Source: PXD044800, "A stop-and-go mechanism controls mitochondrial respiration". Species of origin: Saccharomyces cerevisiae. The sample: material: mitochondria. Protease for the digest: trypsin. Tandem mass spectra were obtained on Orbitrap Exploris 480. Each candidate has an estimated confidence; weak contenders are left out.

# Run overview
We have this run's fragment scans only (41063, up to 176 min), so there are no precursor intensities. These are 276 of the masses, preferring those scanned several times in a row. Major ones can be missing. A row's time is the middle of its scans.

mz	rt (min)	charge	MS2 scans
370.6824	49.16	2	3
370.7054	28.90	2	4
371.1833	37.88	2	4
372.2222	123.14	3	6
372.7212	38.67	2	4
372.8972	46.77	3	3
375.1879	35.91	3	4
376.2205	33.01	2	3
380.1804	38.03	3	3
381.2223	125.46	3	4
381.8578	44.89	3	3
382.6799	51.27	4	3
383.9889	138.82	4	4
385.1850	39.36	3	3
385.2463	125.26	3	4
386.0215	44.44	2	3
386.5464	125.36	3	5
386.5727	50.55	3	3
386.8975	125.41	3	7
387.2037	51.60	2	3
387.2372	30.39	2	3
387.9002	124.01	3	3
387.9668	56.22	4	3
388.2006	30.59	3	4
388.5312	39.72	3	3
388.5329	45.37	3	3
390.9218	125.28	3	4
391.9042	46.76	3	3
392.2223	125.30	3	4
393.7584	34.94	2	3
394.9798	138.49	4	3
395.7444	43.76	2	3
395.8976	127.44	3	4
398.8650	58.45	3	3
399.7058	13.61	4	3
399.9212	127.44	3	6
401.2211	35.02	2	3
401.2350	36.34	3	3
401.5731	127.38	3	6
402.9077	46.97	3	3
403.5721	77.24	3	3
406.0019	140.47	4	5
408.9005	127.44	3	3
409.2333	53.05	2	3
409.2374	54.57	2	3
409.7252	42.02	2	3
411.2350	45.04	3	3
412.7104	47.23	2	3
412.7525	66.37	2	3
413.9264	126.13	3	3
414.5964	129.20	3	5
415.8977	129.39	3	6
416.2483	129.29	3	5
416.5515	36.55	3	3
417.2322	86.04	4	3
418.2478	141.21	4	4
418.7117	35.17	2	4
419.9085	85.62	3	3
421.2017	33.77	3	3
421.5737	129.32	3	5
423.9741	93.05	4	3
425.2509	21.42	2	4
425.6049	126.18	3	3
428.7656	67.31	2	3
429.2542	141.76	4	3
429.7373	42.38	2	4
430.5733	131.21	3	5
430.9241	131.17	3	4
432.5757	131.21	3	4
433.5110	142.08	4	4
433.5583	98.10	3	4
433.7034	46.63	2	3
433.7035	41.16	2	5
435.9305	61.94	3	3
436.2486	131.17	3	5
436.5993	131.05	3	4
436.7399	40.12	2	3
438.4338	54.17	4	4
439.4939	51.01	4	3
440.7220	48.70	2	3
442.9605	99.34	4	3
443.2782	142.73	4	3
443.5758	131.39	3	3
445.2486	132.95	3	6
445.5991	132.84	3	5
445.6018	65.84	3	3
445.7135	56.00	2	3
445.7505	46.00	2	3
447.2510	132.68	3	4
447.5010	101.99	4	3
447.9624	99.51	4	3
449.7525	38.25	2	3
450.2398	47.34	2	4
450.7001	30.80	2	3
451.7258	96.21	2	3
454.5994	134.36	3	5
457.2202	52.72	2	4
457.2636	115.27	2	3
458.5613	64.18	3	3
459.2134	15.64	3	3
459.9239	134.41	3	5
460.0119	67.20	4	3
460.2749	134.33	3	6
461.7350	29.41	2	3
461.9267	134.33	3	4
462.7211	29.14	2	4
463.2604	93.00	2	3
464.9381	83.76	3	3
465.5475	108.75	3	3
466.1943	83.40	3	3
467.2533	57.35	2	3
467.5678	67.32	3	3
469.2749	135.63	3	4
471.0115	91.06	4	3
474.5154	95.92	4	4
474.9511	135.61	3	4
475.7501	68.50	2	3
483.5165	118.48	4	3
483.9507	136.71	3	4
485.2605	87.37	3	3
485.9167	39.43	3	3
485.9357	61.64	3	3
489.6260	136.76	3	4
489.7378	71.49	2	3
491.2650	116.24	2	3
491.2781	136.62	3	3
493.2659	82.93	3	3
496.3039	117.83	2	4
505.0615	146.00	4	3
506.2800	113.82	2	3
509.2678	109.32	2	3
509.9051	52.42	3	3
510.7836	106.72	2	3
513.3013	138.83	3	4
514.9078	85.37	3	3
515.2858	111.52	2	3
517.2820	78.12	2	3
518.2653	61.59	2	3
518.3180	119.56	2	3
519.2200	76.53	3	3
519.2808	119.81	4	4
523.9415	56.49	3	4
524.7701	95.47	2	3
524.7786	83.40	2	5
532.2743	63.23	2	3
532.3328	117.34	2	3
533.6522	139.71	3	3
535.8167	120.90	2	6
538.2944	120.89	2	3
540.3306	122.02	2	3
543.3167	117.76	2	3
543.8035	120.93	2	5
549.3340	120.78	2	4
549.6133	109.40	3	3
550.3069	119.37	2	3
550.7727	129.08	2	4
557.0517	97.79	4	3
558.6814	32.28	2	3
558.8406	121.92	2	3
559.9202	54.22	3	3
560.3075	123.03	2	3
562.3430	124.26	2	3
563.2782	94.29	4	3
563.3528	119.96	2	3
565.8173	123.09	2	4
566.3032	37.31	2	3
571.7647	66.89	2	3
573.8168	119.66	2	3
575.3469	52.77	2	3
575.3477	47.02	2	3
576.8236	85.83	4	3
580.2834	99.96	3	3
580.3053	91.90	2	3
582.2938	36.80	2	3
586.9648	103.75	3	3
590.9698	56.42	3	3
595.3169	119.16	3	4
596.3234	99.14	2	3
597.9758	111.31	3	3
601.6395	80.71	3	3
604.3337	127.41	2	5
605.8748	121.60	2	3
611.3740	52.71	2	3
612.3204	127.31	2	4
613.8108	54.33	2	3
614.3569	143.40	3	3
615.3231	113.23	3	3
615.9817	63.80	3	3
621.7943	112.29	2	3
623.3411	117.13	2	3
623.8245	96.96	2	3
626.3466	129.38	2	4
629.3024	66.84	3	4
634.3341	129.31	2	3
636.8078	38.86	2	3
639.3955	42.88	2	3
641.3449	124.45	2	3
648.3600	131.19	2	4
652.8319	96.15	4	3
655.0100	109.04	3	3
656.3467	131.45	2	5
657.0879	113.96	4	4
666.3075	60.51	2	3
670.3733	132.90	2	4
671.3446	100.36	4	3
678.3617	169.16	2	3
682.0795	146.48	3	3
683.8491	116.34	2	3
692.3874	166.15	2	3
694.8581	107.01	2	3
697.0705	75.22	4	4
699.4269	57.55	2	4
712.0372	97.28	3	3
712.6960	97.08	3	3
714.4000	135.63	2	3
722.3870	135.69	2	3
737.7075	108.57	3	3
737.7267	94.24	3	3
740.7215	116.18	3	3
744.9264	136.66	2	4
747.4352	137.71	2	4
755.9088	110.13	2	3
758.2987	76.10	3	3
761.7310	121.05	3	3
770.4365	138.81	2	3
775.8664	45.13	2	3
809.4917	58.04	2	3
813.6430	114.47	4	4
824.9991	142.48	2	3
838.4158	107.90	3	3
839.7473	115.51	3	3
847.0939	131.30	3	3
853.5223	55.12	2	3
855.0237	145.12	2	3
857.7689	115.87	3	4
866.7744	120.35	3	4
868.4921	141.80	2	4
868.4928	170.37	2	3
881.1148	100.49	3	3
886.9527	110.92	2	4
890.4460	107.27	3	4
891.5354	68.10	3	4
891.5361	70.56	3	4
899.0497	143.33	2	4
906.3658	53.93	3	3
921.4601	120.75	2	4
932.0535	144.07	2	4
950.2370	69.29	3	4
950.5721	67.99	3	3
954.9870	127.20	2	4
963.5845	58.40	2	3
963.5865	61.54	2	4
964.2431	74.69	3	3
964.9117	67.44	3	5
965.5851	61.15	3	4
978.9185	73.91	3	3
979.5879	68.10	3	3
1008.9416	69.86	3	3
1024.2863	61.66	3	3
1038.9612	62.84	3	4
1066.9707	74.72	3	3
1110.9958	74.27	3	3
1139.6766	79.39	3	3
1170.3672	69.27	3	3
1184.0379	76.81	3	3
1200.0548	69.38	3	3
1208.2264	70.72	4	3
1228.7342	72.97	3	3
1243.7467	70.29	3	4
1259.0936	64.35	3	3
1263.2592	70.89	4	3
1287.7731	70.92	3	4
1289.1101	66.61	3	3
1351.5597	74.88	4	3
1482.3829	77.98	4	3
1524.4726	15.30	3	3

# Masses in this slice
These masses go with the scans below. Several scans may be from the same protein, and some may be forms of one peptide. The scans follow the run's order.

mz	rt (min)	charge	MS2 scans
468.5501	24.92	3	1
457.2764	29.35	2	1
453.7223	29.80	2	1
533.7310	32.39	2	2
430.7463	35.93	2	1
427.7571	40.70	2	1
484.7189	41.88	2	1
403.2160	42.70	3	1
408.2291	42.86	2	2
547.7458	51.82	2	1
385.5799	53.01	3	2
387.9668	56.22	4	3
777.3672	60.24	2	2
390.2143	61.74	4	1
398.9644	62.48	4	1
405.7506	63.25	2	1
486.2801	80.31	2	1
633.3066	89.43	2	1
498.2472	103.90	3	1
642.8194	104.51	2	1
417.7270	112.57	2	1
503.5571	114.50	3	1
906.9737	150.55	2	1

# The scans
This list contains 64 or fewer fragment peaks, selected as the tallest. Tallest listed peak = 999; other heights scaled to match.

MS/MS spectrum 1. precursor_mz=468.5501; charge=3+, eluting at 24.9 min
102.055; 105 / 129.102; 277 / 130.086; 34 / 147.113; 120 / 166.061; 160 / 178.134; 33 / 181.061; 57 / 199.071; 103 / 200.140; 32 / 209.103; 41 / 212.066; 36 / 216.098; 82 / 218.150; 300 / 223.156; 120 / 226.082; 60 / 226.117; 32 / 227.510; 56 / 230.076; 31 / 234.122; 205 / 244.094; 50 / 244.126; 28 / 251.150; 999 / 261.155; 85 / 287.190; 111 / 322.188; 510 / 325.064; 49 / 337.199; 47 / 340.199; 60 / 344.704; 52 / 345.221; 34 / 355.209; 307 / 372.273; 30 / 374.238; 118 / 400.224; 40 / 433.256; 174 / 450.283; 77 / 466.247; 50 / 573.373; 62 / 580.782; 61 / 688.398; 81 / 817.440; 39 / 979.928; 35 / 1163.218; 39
Peak assignments: y1 +K 147.113; y2 +N 261.155; y3 +L 374.238; y5 +AK 573.373; y5^2 287.190; y6 +D 688.398; y6^2 344.704; y7 +E 817.440; y8^2 +N 466.247; y10^2 +DN 580.782; b2 +NE 244.094; y1-H2O 129.102; y1-NH3 130.086; y7-H2O^2 400.224; b2-H2O 226.082; a2 216.098; immonium E 102.055
Candidate peptides: {"NEDNNEDAKLNK": "99%"}
From: Mitochondrial inner membrane m-AAA protease component YTA12 (YTA12, P40341)

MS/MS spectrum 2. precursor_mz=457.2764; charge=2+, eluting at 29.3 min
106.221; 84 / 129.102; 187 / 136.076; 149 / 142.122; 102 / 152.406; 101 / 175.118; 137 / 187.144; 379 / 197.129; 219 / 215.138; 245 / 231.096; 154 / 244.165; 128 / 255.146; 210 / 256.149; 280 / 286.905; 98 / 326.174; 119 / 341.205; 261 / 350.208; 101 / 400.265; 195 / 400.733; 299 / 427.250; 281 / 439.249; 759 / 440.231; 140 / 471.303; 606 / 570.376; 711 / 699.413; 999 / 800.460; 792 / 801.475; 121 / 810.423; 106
Peak assignments: y1 +R 175.118; y3 +KP 400.265; y4 +A 471.303; y5 +V 570.376; y6 +E 699.413; y6^2 350.208; y7 +T 800.460; y7^2 400.733; b2 +IT 215.138; y2-NH3 255.146; y6-H2O^2 341.205; b2-H2O 197.129; a2 187.144; internal-TE 231.096
Candidate peptides: {"ITEVAKPR": "99%"}
From: Mitochondrial inner membrane protein OXA1 (OXA1, P39952)

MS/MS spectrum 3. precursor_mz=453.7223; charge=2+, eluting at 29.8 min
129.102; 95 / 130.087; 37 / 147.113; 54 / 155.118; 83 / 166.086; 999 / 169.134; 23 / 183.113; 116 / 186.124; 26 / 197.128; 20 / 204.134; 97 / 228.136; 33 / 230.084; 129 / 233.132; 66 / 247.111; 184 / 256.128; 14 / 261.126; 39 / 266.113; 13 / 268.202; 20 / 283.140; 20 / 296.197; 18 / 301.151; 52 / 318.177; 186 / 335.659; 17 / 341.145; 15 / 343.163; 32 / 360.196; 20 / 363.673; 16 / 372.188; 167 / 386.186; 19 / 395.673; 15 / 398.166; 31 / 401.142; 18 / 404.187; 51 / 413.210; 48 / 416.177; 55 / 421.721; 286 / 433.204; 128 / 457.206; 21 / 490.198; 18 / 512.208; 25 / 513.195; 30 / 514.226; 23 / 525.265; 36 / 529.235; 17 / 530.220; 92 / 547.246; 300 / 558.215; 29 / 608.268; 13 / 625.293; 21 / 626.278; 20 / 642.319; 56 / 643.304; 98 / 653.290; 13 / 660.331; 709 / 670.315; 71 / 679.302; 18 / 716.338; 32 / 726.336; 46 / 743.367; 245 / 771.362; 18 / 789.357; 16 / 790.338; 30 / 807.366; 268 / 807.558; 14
Peak assignments: y1 +K 147.113; y2 +G 204.134; y3 +N 318.177; y4 +D 433.204; y5 +N 547.246; y6 +L 660.331; y7 +M[+15.9949] 807.366; y7^2 404.187; b2 +VM[+15.9949] 247.111; b3 +L 360.196; y1-H2O 129.102; y1-NH3 130.087; y2-H2O 186.124; y3-NH3 301.151; y4-NH3 416.177; y5-H2O 529.235; y5-NH3 530.220; y6-H2O 642.319; y6-NH3 643.304; y7-CH4SO 743.367; y7-H2O 789.357; y7-NH3 790.338; y7-CH4SO^2 372.188; y7-NH3^2 395.673; b2-CH4SO 183.113; b3-CH4SO 296.197; b5-CH4SO 525.265; parent-CH4SO^2 421.721; internal-LN 228.136; internal-M[+15.9949]L-CO 233.132; internal-M[+15.9949]L 261.126; internal-LND 343.163; internal-NDNG 401.142; internal-LNDN 457.206; internal-M[+15.9949]LND 490.198
Candidate peptides: {"VM[+15.9949]LNDNGK": "99%"}
From: Mitochondrial inner membrane m-AAA protease component YTA12 (YTA12, P40341)

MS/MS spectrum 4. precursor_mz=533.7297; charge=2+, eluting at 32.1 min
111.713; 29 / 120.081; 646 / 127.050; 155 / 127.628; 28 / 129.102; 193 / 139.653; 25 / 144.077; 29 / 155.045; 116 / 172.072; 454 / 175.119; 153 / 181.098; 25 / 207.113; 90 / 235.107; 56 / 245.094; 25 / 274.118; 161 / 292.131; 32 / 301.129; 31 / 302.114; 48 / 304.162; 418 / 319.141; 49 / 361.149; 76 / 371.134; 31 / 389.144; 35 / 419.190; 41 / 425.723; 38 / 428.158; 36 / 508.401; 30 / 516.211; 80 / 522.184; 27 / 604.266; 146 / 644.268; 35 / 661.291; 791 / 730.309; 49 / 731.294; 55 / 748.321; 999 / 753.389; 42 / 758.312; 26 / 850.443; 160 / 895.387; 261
Peak assignments: y1 +R 175.119; y2 +E 304.162; y3 +D 419.190; y5 +AN 604.266; y6 +G 661.291; y7 +S 748.321; y8 +F 895.387; b2 +GN 172.072; b3 +F 319.141; y6-NH3 644.268; y7-H2O 730.309; y7-NH3 731.294; b2-NH3 155.045; b3-H2O 301.129; b3-NH3 302.114; b4-NH3 389.144; a2 144.077; internal-FS-CO 207.113; internal-FS 235.107; internal-FSG-H2O 274.118; internal-FSG 292.131; immonium F 120.081
Candidate peptides: {"GNFSGANDER": "99%"}
From: Mitochondrial inner membrane m-AAA protease component YTA12 (YTA12, P40341)

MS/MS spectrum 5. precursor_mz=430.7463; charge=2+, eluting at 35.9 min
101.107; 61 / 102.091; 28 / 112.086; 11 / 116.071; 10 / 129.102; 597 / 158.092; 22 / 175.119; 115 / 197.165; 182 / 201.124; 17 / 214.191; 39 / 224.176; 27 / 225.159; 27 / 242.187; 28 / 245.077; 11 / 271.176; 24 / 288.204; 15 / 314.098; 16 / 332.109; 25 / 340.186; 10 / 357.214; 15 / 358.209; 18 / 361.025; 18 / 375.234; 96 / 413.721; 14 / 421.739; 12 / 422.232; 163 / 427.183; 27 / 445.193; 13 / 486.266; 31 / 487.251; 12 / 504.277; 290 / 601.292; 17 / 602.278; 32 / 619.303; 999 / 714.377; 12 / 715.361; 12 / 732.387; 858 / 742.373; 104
Peak assignments: y1 +R 175.119; y2 +I 288.204; y3 +S 375.234; y4 +E 504.277; y5 +D 619.303; y6 +I 732.387; b2 +KI 242.187; b3 +D 357.214; y1-NH3 158.092; y2-NH3 271.176; y3-NH3 358.209; y4-H2O 486.266; y4-NH3 487.251; y5-H2O 601.292; y5-NH3 602.278; y6-H2O 714.377; y6-NH3 715.361; b2-H2O 224.176; b2-NH3 225.159; b3-NH3 340.186; a1 101.107; a2 214.191; parent-H2O^2 421.739; parent-NH3^2 422.232; internal-SI 201.124; internal-DE 245.077; internal-DES-H2O 314.098; internal-DES 332.109; internal-IDES 445.193; immonium R-NH3 112.086
Candidate peptides: {"KIDESIR": "99%"}
From: Mitochondrial inner membrane m-AAA protease component YTA12 (YTA12, P40341)

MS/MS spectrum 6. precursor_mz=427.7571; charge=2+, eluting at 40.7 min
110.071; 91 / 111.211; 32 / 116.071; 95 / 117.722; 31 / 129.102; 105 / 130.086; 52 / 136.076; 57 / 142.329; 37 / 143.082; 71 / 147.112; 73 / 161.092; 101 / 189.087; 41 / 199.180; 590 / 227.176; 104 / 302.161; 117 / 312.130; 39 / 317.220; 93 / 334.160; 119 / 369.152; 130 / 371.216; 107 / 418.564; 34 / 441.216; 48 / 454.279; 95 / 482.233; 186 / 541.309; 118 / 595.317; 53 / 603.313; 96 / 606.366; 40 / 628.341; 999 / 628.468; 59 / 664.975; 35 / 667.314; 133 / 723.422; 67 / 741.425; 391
Peak assignments: y1 +K 147.112; y3 +GI 317.220; y4 +H 454.279; y5 +S 541.309; y6 +S 628.341; y7 +L 741.425; y7^2 371.216; b2 +LL 227.176; b6 595.317; y1-H2O 129.102; y1-NH3 130.086; y7-H2O 723.422; a2 199.180; internal-SSH 312.130; internal-SSHG 369.152; immonium H 110.071
Candidate peptides: {"LLSSHGIK": "99%"}
From: Mitochondrial inner membrane protein OXA1 (OXA1, P39952)

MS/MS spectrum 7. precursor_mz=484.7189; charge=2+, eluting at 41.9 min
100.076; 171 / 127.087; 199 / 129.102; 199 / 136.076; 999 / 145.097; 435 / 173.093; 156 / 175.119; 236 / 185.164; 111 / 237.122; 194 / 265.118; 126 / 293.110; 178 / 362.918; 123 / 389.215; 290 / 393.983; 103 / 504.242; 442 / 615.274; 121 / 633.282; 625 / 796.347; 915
Peak assignments: y1 +R 175.119; y3 +VD 389.215; y4 +D 504.242; y5 +E 633.282; y6 +Y 796.347; b2 +AT 173.093; y5-H2O 615.274; a2 145.097; internal-TY-CO 237.122; internal-TY 265.118; immonium Y 136.076
Candidate peptides: {"ATYEDVDR": "99%"}
From: Exoribonuclease II, mitochondrial (DSS1, P39112)

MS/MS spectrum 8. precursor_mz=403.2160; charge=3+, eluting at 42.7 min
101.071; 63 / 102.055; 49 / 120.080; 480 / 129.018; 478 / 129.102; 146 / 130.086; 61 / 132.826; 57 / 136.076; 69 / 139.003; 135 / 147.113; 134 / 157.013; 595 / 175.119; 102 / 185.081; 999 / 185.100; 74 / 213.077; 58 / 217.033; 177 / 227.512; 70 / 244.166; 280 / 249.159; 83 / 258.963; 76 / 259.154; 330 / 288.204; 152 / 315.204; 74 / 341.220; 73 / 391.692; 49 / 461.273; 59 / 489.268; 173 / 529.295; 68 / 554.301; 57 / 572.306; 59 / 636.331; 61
Peak assignments: y1 +K 147.113; y2 +P 244.166; y5 +SSA 489.268; y6 +F 636.331; b3 +KSV 315.204; b5 +EQ 572.306; y1-H2O 129.102; y1-NH3 130.086; b5-H2O 554.301; immonium Q 101.071; immonium E 102.055; immonium F 120.080
Candidate peptides: {"KSVEQFSSAPK": "99%"}
From: Iron-sulfur clusters transporter ATM1, mitochondrial (ATM1, P40416)

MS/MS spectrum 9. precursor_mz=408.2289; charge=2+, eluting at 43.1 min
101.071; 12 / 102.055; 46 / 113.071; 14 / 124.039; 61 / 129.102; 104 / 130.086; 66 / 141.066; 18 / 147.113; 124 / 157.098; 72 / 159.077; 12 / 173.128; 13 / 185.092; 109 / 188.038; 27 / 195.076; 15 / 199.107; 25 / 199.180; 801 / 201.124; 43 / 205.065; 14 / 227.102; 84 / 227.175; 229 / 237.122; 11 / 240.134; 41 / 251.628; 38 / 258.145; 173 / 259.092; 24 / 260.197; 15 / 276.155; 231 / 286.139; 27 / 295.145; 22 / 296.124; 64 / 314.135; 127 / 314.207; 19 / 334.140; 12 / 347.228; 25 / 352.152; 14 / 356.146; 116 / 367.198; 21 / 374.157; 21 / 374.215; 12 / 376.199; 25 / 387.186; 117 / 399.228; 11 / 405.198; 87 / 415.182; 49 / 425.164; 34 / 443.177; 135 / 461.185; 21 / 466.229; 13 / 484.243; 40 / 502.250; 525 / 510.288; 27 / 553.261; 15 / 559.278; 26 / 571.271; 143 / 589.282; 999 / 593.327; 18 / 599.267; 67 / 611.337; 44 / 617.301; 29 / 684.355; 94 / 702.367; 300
Peak assignments: y1 +K 147.113; y2 +E 276.155; y3 +E 405.198; y4 +P 502.250; y4^2 251.628; y5 +S 589.282; y5^2 295.145; y6 +L 702.367; b2 +LL 227.175; b3 +S 314.207; y1-H2O 129.102; y1-NH3 130.086; y2-H2O 258.145; y3-H2O 387.186; y4-H2O 484.243; y5-H2O 571.271; y5-H2O^2 286.139; y6-H2O 684.355; a2 199.180; parent-H2O^2 399.228; internal-SP-CO 157.098; internal-LS-CO 173.128; internal-SP 185.092; internal-PE-CO 199.107; internal-LS 201.124; internal-PE 227.102; internal-EE 259.092; internal-SPE-H2O 296.124; internal-SPE 314.135; internal-PEE 356.146; internal-SPEE 443.177; immonium E 102.055
Candidate peptides: {"LLSPEEK": "99%"}
From: Mitochondrial inner membrane m-AAA protease component YTA12 (YTA12, P40341) (or a close relative)

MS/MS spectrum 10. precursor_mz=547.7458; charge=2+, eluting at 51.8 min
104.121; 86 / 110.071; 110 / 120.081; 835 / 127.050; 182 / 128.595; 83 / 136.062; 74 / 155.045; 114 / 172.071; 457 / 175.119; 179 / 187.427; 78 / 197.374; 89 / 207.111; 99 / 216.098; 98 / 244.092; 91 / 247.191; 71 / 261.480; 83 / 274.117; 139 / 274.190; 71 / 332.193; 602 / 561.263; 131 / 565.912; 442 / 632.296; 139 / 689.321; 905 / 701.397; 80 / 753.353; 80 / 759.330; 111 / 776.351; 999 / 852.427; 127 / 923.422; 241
Against scan 4, the neutral mass is about 28.03 Da heavier. Shared peaks include scan 4's b2 and y1. Shifted by that mass: that scan's y5 to 632.296, y6 to 689.321, y7 to 776.351, y8 to 923.422.
Peak assignments: y1 +R 175.119; y4 +ND[+14.0157]E[+14.0157] 561.263; y5 +A 632.296; y6 +G 689.321; y7 +S 776.351; y8 +F 923.422; b2 +GN 172.071; y7-NH3 759.330; b2-NH3 155.045; internal-SGA 216.098; internal-ND[+14.0157] 244.092; immonium F 120.081
Candidate peptides: {"GNFSGAND[+14.0157]E[+14.0157]R": "80%", "GNFSGANDE[+14.0157]R[+14.0157]": "5%"}
From: Mitochondrial inner membrane m-AAA protease component YTA12 (YTA12, P40341)

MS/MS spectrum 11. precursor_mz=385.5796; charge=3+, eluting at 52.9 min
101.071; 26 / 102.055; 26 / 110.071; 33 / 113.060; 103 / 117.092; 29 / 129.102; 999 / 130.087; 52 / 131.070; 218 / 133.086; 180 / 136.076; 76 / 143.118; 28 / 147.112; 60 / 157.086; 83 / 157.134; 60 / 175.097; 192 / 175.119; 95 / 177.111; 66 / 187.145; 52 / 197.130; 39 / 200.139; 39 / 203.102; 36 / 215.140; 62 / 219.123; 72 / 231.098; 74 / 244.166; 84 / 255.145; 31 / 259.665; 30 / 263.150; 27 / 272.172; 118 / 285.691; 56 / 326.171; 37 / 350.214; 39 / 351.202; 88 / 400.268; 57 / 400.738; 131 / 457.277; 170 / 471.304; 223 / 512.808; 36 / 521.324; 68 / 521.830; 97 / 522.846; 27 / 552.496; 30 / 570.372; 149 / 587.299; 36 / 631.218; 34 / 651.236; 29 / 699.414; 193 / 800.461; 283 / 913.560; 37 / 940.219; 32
Against scan 2, this peptide measures about 241.18 Da heavier. Shared peaks include scan 2's y1, y3, y4, y5, y6, y6^2, y7 and y7^2.
Peak assignments: y1 +R 175.119; y2 +P 272.172; y3 +K 400.268; y4 +A 471.304; y5 +V 570.372; y5^2 285.691; y6 +E 699.414; y6^2 350.214; y7 +T 800.461; y7^2 400.738; y8 +I 913.560; y8^2 457.277; y9^2 +K 521.324; y2-NH3 255.145; y9-NH3^2 512.808; immonium E 102.055
Candidate peptides: {"LKITEVAKPR": "99%"}
From: Mitochondrial inner membrane protein OXA1 (OXA1, P39952)

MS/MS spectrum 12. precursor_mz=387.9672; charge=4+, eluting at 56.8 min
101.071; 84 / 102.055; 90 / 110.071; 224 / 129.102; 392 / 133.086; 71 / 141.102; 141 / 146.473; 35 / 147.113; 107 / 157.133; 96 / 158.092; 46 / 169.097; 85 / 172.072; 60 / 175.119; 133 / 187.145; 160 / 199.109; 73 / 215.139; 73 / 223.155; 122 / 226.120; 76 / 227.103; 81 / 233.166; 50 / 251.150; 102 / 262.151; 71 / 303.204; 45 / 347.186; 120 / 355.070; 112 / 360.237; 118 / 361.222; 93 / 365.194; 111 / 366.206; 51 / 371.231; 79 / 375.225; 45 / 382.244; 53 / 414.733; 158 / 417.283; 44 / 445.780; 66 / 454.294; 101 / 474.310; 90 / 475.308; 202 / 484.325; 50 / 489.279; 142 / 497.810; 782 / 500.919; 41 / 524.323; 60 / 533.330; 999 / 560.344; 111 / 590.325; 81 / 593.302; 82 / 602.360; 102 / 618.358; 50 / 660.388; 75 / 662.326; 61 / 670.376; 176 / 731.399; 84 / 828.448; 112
Peak assignments: y1 +K 147.113; y3 +GR 360.237; y4 +E 489.279; y5 +L 602.360; y6 +E 731.399; y6^2 366.206; y7^2 +P 414.733; b2 +HI 251.150; b3 +N 365.194; b5 +ID 593.302; y1-H2O 129.102; b3-H2O 347.186; a2 223.155; immonium E 102.055; immonium H 110.071
Candidate peptides: {"HINIDKPELEGRK": "99%"}
From: Mitochondrial inner membrane m-AAA protease component YTA12 (YTA12, P40341)

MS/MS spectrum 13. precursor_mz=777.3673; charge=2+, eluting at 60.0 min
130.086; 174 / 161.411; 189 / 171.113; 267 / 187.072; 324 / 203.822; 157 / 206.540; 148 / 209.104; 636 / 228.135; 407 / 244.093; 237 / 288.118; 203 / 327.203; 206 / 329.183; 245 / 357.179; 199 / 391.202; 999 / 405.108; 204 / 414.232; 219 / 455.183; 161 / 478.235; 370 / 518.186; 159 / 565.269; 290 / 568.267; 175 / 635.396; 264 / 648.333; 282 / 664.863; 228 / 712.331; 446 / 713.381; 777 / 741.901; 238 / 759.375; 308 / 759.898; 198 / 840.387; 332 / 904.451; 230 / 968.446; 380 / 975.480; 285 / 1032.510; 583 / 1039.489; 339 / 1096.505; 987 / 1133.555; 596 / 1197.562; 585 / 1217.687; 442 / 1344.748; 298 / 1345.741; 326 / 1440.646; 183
Peak assignments: y3 +PM[+15.9949]K 391.202; y4 +S 478.235; y5 +S 565.269; y6 +F 712.331; y7 +Q 840.387; y8 +Q 968.446; y9 +A 1039.489; y10 +G 1096.505; y11 +T 1197.562; y14 +GGE 1440.646; b2 +LG 171.113; b3 +G 228.135; b4 +E 357.179; y1-NH3 130.086; y3-CH4SO 327.203; y4-CH4SO 414.232; y6-CH4SO 648.333; y8-CH4SO 904.451; y10-CH4SO 1032.510; y11-CH4SO 1133.555; b7-H2O 568.267; a4 329.183; internal-GE 187.072; internal-GGE 244.093; internal-GET 288.118
Candidate peptides: {"LGGETGAQQFSSPM[+15.9949]K": "99%"}
From: Mitochondrial inner membrane protein OXA1 (OXA1, P39952)

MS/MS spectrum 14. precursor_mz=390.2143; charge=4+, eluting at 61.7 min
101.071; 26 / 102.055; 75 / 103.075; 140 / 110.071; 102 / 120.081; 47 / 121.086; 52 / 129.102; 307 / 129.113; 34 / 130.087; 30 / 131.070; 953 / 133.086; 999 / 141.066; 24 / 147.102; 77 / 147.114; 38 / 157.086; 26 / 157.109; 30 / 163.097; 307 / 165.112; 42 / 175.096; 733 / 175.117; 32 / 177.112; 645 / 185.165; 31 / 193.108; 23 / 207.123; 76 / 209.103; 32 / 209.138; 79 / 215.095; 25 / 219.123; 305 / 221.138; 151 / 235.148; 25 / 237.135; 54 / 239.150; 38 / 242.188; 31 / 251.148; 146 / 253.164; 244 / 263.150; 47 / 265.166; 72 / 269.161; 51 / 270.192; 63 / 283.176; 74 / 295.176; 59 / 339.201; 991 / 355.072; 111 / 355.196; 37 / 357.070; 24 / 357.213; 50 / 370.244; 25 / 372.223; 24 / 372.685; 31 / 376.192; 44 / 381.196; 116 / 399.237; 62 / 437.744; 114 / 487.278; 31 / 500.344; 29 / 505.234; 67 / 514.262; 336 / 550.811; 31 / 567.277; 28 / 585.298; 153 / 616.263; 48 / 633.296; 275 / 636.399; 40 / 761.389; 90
Peak assignments: y1 +R 175.117; y3 +SN 376.192; y4 +E 505.234; y5 +Q 633.296; y6 +K 761.389; y6^2 381.196; y7^2 +L 437.744; y8^2 +V 487.278; b2 +RL 270.192; b3 +E 399.237; b4 +D 514.262; b5 +A 585.298; y1-H2O 157.109; y5-NH3 616.263; y6-NH3^2 372.685; b2-NH3 253.164; a1 129.113; immonium Q 101.071; immonium E 102.055
Candidate peptides: {"RLEDAVLKQESNR": "99%"}
From: Mitochondrial inner membrane m-AAA protease component YTA12 (YTA12, P40341)

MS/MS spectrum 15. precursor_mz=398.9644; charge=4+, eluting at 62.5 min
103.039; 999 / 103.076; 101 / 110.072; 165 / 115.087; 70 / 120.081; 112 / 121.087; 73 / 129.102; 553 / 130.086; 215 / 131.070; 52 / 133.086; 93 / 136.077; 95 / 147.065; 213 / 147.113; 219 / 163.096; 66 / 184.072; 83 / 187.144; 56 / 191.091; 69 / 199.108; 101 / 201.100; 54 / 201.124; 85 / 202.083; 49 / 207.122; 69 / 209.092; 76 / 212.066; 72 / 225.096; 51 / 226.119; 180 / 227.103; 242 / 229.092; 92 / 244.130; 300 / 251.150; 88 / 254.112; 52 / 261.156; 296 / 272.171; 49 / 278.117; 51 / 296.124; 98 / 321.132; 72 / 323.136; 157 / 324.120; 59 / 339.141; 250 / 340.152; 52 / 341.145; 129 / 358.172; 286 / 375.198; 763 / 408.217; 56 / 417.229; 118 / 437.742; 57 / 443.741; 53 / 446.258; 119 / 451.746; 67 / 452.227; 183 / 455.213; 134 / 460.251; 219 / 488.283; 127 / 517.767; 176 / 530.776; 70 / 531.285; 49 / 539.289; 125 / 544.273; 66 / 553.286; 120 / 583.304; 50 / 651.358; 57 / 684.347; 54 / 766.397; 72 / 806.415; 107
Peak assignments: y1 +K 147.113; y2 +N 261.156; y3 +N 375.198; y4 +L 488.283; b2 +NS 202.083; b3 +H 339.141; b4 +I 452.227; b7 +KPE 806.415; b8^2 +L 460.251; b9^2 +D 517.767; b10^2 +A 553.286; y1-H2O 129.102; y1-NH3 130.086; y2-NH3 244.130; y3-NH3 358.172; b2-H2O 184.072; b3-H2O 321.132; internal-PE-CO 199.108; internal-NN-CO 201.100; internal-PE-H2O 209.092; internal-SH 225.096; internal-PE 227.103; internal-NN 229.092; internal-HI 251.150; internal-PELD 455.213; immonium H 110.072
Candidate peptides: {"NSHIKPELDALNNK": "99%"}
From: Mitochondrial inner membrane protein OXA1 (OXA1, P39952)

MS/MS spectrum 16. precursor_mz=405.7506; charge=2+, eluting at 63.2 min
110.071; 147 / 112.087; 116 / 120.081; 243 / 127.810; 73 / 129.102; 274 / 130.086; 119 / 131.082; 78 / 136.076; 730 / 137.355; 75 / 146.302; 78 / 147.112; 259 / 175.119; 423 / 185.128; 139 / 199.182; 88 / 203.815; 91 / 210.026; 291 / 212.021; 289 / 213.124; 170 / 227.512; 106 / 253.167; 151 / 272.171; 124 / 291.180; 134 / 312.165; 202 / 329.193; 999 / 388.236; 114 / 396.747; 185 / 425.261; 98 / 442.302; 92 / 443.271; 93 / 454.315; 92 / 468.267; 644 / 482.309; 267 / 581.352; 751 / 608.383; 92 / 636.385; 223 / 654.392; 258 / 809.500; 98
Peak assignments: y1 +R 175.119; y3 +PG 329.193; b2 +[+27.9949]-AL 213.124; b4 +LR 482.309; b6 +PG 636.385; y3-NH3 312.165; y4-NH3 468.267; y5-NH3 581.352; y5-NH3^2 291.180; a2 185.128; a4 454.315; parent-H2O^2 396.747; immonium R-NH3 112.087
Candidate peptides: {"[+27.9949]-ALLRPGR": "80%"}
From: Mitochondrial inner membrane m-AAA protease component YTA12 (YTA12, P40341) (or a close relative), if the peptide is right

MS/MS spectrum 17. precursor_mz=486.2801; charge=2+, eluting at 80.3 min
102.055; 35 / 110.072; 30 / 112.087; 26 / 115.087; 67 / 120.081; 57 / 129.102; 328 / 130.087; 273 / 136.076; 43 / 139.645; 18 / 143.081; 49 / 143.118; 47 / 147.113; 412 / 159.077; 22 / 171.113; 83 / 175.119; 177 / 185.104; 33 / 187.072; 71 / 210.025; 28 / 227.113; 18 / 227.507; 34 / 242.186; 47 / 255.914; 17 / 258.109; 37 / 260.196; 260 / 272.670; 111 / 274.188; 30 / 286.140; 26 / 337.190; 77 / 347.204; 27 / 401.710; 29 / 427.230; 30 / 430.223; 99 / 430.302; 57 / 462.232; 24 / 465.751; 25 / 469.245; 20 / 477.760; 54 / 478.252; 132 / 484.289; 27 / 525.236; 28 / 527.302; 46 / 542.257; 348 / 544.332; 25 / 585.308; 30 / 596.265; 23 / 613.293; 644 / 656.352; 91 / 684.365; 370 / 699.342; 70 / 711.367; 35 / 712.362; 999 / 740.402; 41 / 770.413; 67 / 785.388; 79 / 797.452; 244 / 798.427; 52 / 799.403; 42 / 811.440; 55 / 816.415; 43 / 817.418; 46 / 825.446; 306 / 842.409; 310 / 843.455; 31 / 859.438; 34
Peak assignments: y1 +K 147.113; y2 +L 260.196; y4 +AV 430.302; b1 +[+27.9949]-R 185.104; b3 +LE 427.230; b4 +D 542.257; b5 +A 613.293; b6 +V 712.362; b7 +L 825.446; y1-H2O 129.102; y1-NH3 130.087; y2-H2O 242.186; b5-NH3 596.265; a6 684.365; a7 797.452; internal-AV-CO 143.118; internal-DA-CO 159.077; internal-AV 171.113; internal-DA 187.072; internal-DAV 286.140; immonium E 102.055; immonium R-NH3 112.087
Candidate peptides: {"[+27.9949]-RLEDAVLK": "85%"}
From: Mitochondrial inner membrane m-AAA protease component YTA12 (YTA12, P40341)

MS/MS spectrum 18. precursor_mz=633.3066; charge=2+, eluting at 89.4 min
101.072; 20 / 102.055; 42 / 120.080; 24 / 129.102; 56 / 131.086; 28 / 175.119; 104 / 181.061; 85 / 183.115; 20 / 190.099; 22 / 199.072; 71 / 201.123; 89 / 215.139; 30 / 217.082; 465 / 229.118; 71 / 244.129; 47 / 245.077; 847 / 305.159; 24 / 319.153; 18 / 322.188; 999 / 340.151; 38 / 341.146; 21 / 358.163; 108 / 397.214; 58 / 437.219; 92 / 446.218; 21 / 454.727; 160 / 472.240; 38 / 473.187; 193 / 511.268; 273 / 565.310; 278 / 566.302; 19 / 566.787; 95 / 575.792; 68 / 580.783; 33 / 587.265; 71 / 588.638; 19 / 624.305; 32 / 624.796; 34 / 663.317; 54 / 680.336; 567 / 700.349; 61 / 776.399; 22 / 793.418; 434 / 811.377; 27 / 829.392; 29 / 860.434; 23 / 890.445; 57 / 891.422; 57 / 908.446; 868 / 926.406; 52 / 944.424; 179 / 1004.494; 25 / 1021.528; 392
Peak assignments: y1 +R 175.119; y2 +F 322.188; y3 +D 437.219; y4 +K 565.310; y5 +D 680.336; y6 +I 793.418; y6^2 397.214; y7 +D 908.446; y7^2 454.727; y8 +L 1021.528; y8^2 511.268; y9^2 +E 575.792; b2 +DE 245.077; b3 +L 358.163; b4 +D 473.187; b7 +IDK 829.392; b8 +D 944.424; y2-NH3 305.159; y6-NH3 776.399; y7-H2O 890.445; y7-NH3 891.422; y7-NH3^2 446.218; y8-NH3 1004.494; y9-H2O^2 566.787; b3-H2O 340.151; b7-H2O 811.377; b8-H2O 926.406; a2 217.082; parent-H2O^2 624.305; parent-NH3^2 624.796; internal-LD-CO 201.123; internal-LD 229.118; internal-DK 244.129; internal-DIDK 472.240; immonium E 102.055; immonium F 120.080
Candidate peptides: {"DELDIDKDFR": "99%"}
From: Mitochondrial inner membrane m-AAA protease component YTA12 (YTA12, P40341)

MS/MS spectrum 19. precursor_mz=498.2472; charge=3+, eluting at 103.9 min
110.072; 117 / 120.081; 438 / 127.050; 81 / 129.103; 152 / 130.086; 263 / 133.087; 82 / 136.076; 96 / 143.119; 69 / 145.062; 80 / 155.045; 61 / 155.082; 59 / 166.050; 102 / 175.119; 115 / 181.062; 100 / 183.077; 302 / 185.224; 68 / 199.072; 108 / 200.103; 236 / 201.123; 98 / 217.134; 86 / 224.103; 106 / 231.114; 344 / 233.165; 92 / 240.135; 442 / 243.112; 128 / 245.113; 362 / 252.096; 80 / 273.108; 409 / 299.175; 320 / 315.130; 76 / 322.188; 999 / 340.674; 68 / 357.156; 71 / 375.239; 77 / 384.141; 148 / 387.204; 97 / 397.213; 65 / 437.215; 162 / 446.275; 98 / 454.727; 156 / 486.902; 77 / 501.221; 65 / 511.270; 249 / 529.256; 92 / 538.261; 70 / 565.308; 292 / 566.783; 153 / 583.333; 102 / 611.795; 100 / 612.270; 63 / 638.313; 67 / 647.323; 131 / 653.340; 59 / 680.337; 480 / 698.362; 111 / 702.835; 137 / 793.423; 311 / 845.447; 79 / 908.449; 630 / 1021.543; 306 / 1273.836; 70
Peak assignments: nothing assigned
Candidate peptides: no reliable match

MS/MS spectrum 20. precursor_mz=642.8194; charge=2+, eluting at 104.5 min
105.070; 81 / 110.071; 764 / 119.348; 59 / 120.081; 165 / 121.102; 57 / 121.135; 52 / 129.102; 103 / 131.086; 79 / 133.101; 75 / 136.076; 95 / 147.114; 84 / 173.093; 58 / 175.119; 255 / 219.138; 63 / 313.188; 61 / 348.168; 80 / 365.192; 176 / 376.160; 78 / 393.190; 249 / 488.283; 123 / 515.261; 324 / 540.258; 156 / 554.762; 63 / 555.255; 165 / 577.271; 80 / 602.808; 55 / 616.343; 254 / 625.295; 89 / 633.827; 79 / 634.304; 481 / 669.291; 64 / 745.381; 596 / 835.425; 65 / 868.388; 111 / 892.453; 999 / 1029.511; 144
Peak assignments: y1 +R 175.119; y4 +AIE 488.283; y5 +Q 616.343; y6 +E 745.381; y7 +F 892.453; y8 +H 1029.511; y8^2 515.261; b3 +[+27.9949]-LNH 393.190; b4 +F 540.258; b5 +E 669.291; b7 +QA 868.388; b3-NH3 376.160; a3 365.192; parent-NH3^2 634.304; internal-QAI 313.188; immonium H 110.071; immonium F 120.081
Candidate peptides: {"[+27.9949]-LNHFEQAIER": "85%"}
From: Mitochondrial inner membrane m-AAA protease component YTA12 (YTA12, P40341)

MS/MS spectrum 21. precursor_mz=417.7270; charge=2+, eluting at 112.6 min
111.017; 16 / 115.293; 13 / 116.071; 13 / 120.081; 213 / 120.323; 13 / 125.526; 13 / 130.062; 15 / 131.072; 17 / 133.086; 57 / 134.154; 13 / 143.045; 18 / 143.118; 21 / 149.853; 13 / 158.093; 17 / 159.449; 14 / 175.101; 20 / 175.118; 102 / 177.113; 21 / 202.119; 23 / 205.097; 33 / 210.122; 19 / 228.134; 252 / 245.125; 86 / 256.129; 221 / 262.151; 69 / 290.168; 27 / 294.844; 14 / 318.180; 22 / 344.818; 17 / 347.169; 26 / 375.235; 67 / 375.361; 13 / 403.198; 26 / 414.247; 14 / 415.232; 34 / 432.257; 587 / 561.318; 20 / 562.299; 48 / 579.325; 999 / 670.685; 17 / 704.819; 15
Peak assignments: y1 +R 175.118; y2 +S 262.151; y3 +L 375.235; y4 +G 432.257; y5 +F 579.325; y5^2 290.168; b2 +[+27.9949]-GG 143.045; b3 +I 256.129; b4 +F 403.198; y1-NH3 158.093; y2-NH3 245.125; y4-H2O 414.247; y4-NH3 415.232; y5-H2O 561.318; y5-NH3 562.299; a3 228.134; internal-FG 205.097; internal-GIF 318.180; immonium F 120.081
Candidate peptides: {"[+27.9949]-GGIFGLSR": "85%"}
From: Mitochondrial inner membrane m-AAA protease component YTA12 (YTA12, P40341)

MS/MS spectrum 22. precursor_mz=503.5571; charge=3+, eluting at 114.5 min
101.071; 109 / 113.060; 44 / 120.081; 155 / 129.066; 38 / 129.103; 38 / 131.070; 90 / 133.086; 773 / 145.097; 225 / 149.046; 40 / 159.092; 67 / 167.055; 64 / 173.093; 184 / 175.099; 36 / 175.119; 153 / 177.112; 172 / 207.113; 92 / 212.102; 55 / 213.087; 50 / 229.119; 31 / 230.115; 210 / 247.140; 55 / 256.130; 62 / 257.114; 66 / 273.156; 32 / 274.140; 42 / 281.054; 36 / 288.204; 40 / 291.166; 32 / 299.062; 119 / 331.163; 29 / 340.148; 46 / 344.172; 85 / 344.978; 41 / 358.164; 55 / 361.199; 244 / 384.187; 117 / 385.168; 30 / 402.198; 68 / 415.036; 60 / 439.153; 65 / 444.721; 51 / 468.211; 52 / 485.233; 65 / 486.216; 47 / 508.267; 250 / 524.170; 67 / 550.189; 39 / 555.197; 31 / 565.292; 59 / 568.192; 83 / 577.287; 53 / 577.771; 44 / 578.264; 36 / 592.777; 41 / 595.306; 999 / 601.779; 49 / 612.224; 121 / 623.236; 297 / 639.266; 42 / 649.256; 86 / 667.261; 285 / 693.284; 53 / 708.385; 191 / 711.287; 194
Peak assignments: nothing assigned
Candidate peptides: no reliable match

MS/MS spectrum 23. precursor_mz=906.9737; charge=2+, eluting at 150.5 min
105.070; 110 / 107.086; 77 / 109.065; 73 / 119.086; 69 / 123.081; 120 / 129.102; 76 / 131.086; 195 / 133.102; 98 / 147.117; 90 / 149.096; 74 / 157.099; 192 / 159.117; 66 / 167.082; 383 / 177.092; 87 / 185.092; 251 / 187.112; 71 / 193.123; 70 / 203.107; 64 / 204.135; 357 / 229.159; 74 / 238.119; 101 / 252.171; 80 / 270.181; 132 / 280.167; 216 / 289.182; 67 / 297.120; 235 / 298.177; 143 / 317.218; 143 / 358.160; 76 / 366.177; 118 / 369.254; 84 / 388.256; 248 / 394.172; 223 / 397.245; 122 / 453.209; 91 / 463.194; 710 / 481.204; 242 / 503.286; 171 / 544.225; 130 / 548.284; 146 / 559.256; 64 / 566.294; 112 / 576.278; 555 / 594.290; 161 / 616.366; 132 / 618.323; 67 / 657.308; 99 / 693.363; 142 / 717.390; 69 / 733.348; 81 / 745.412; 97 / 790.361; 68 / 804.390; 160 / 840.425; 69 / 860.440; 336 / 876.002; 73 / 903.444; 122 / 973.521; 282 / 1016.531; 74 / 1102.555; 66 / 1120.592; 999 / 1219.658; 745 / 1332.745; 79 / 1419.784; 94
Peak assignments: y2 +GK 204.135; y3 +I 317.218; y4 +A 388.256; y5 +D 503.286; y6 +I 616.366; y7 +E 745.412; y8 +D 860.440; y9 +I 973.521; y10 +F 1120.592; y11 +V 1219.658; y12 +I 1332.745; y13 +S 1419.784; b3 +[-18.0106]-ENA 297.120; b4 +P 394.172; b5 +S 481.204; b6 +I 594.290; b7 +V 693.363; b8 +F 840.425; y1-H2O 129.102; b5-H2O 463.194; b6-H2O 576.278; a4 366.177; a5 453.209; a6 566.294; internal-PS-CO 157.099; internal-PS-H2O 167.082; internal-PS 185.092; internal-PSI-H2O 280.167; internal-PSI 298.177; internal-IDE 358.160; internal-PSIV 397.245
Candidate peptides: {"[-18.0106]-ENAPSIVFIDEIDAIGK": "75%"}
From: Mitochondrial inner membrane m-AAA protease component YTA12 (YTA12, P40341), if the peptide is right

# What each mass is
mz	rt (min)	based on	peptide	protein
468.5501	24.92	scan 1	NEDNNEDAKLNK	YTA12
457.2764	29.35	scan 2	ITEVAKPR	OXA1
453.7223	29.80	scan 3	VM[+15.9949]LNDNGK	YTA12
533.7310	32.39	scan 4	GNFSGANDER	YTA12
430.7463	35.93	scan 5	KIDESIR	YTA12
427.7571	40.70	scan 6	LLSSHGIK	OXA1
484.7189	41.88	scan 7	ATYEDVDR	DSS1
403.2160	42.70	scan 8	KSVEQFSSAPK	ATM1
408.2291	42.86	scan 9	LLSPEEK	YTA12 (or a close relative)
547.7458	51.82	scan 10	GNFSGAND[+14.0157]E[+14.0157]R (site uncertain)	YTA12
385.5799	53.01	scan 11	LKITEVAKPR	OXA1
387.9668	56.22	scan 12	HINIDKPELEGRK	YTA12
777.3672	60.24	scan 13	LGGETGAQQFSSPM[+15.9949]K	OXA1
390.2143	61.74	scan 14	RLEDAVLKQESNR	YTA12
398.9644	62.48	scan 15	NSHIKPELDALNNK	OXA1
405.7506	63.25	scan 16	[+27.9949]-ALLRPGR (uncertain)	YTA12 (or a close relative), if the peptide is right
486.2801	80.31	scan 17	[+27.9949]-RLEDAVLK	YTA12
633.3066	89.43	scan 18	DELDIDKDFR	YTA12
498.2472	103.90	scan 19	not assigned	-
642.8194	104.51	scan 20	[+27.9949]-LNHFEQAIER	YTA12
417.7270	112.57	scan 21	[+27.9949]-GGIFGLSR	YTA12
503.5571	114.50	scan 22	not assigned	-
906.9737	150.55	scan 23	[-18.0106]-ENAPSIVFIDEIDAIGK (uncertain)	YTA12, if the peptide is right

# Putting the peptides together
- Scans 1, 3, 4, 5, 9, 10, 12, 14, 17, 18, 20 and 21: 11 peptides of Mitochondrial inner membrane m-AAA protease component YTA12 (YTA12, P40341). These scans cover residues 51-62, 99-118, 234-241, 271-280, 324-331, 459-468, 513-525, 581-590 and 601-607 of its 825 residues. 1 of the peptides could also come from a close relative. Scans 16 and 23 may belong here too.
- Scans 2, 6, 11, 13 and 15: 5 peptides of Mitochondrial inner membrane protein OXA1 (OXA1, P39952). These scans cover residues 157-170, 190-197, 263-277 and 325-334 of its 402 residues.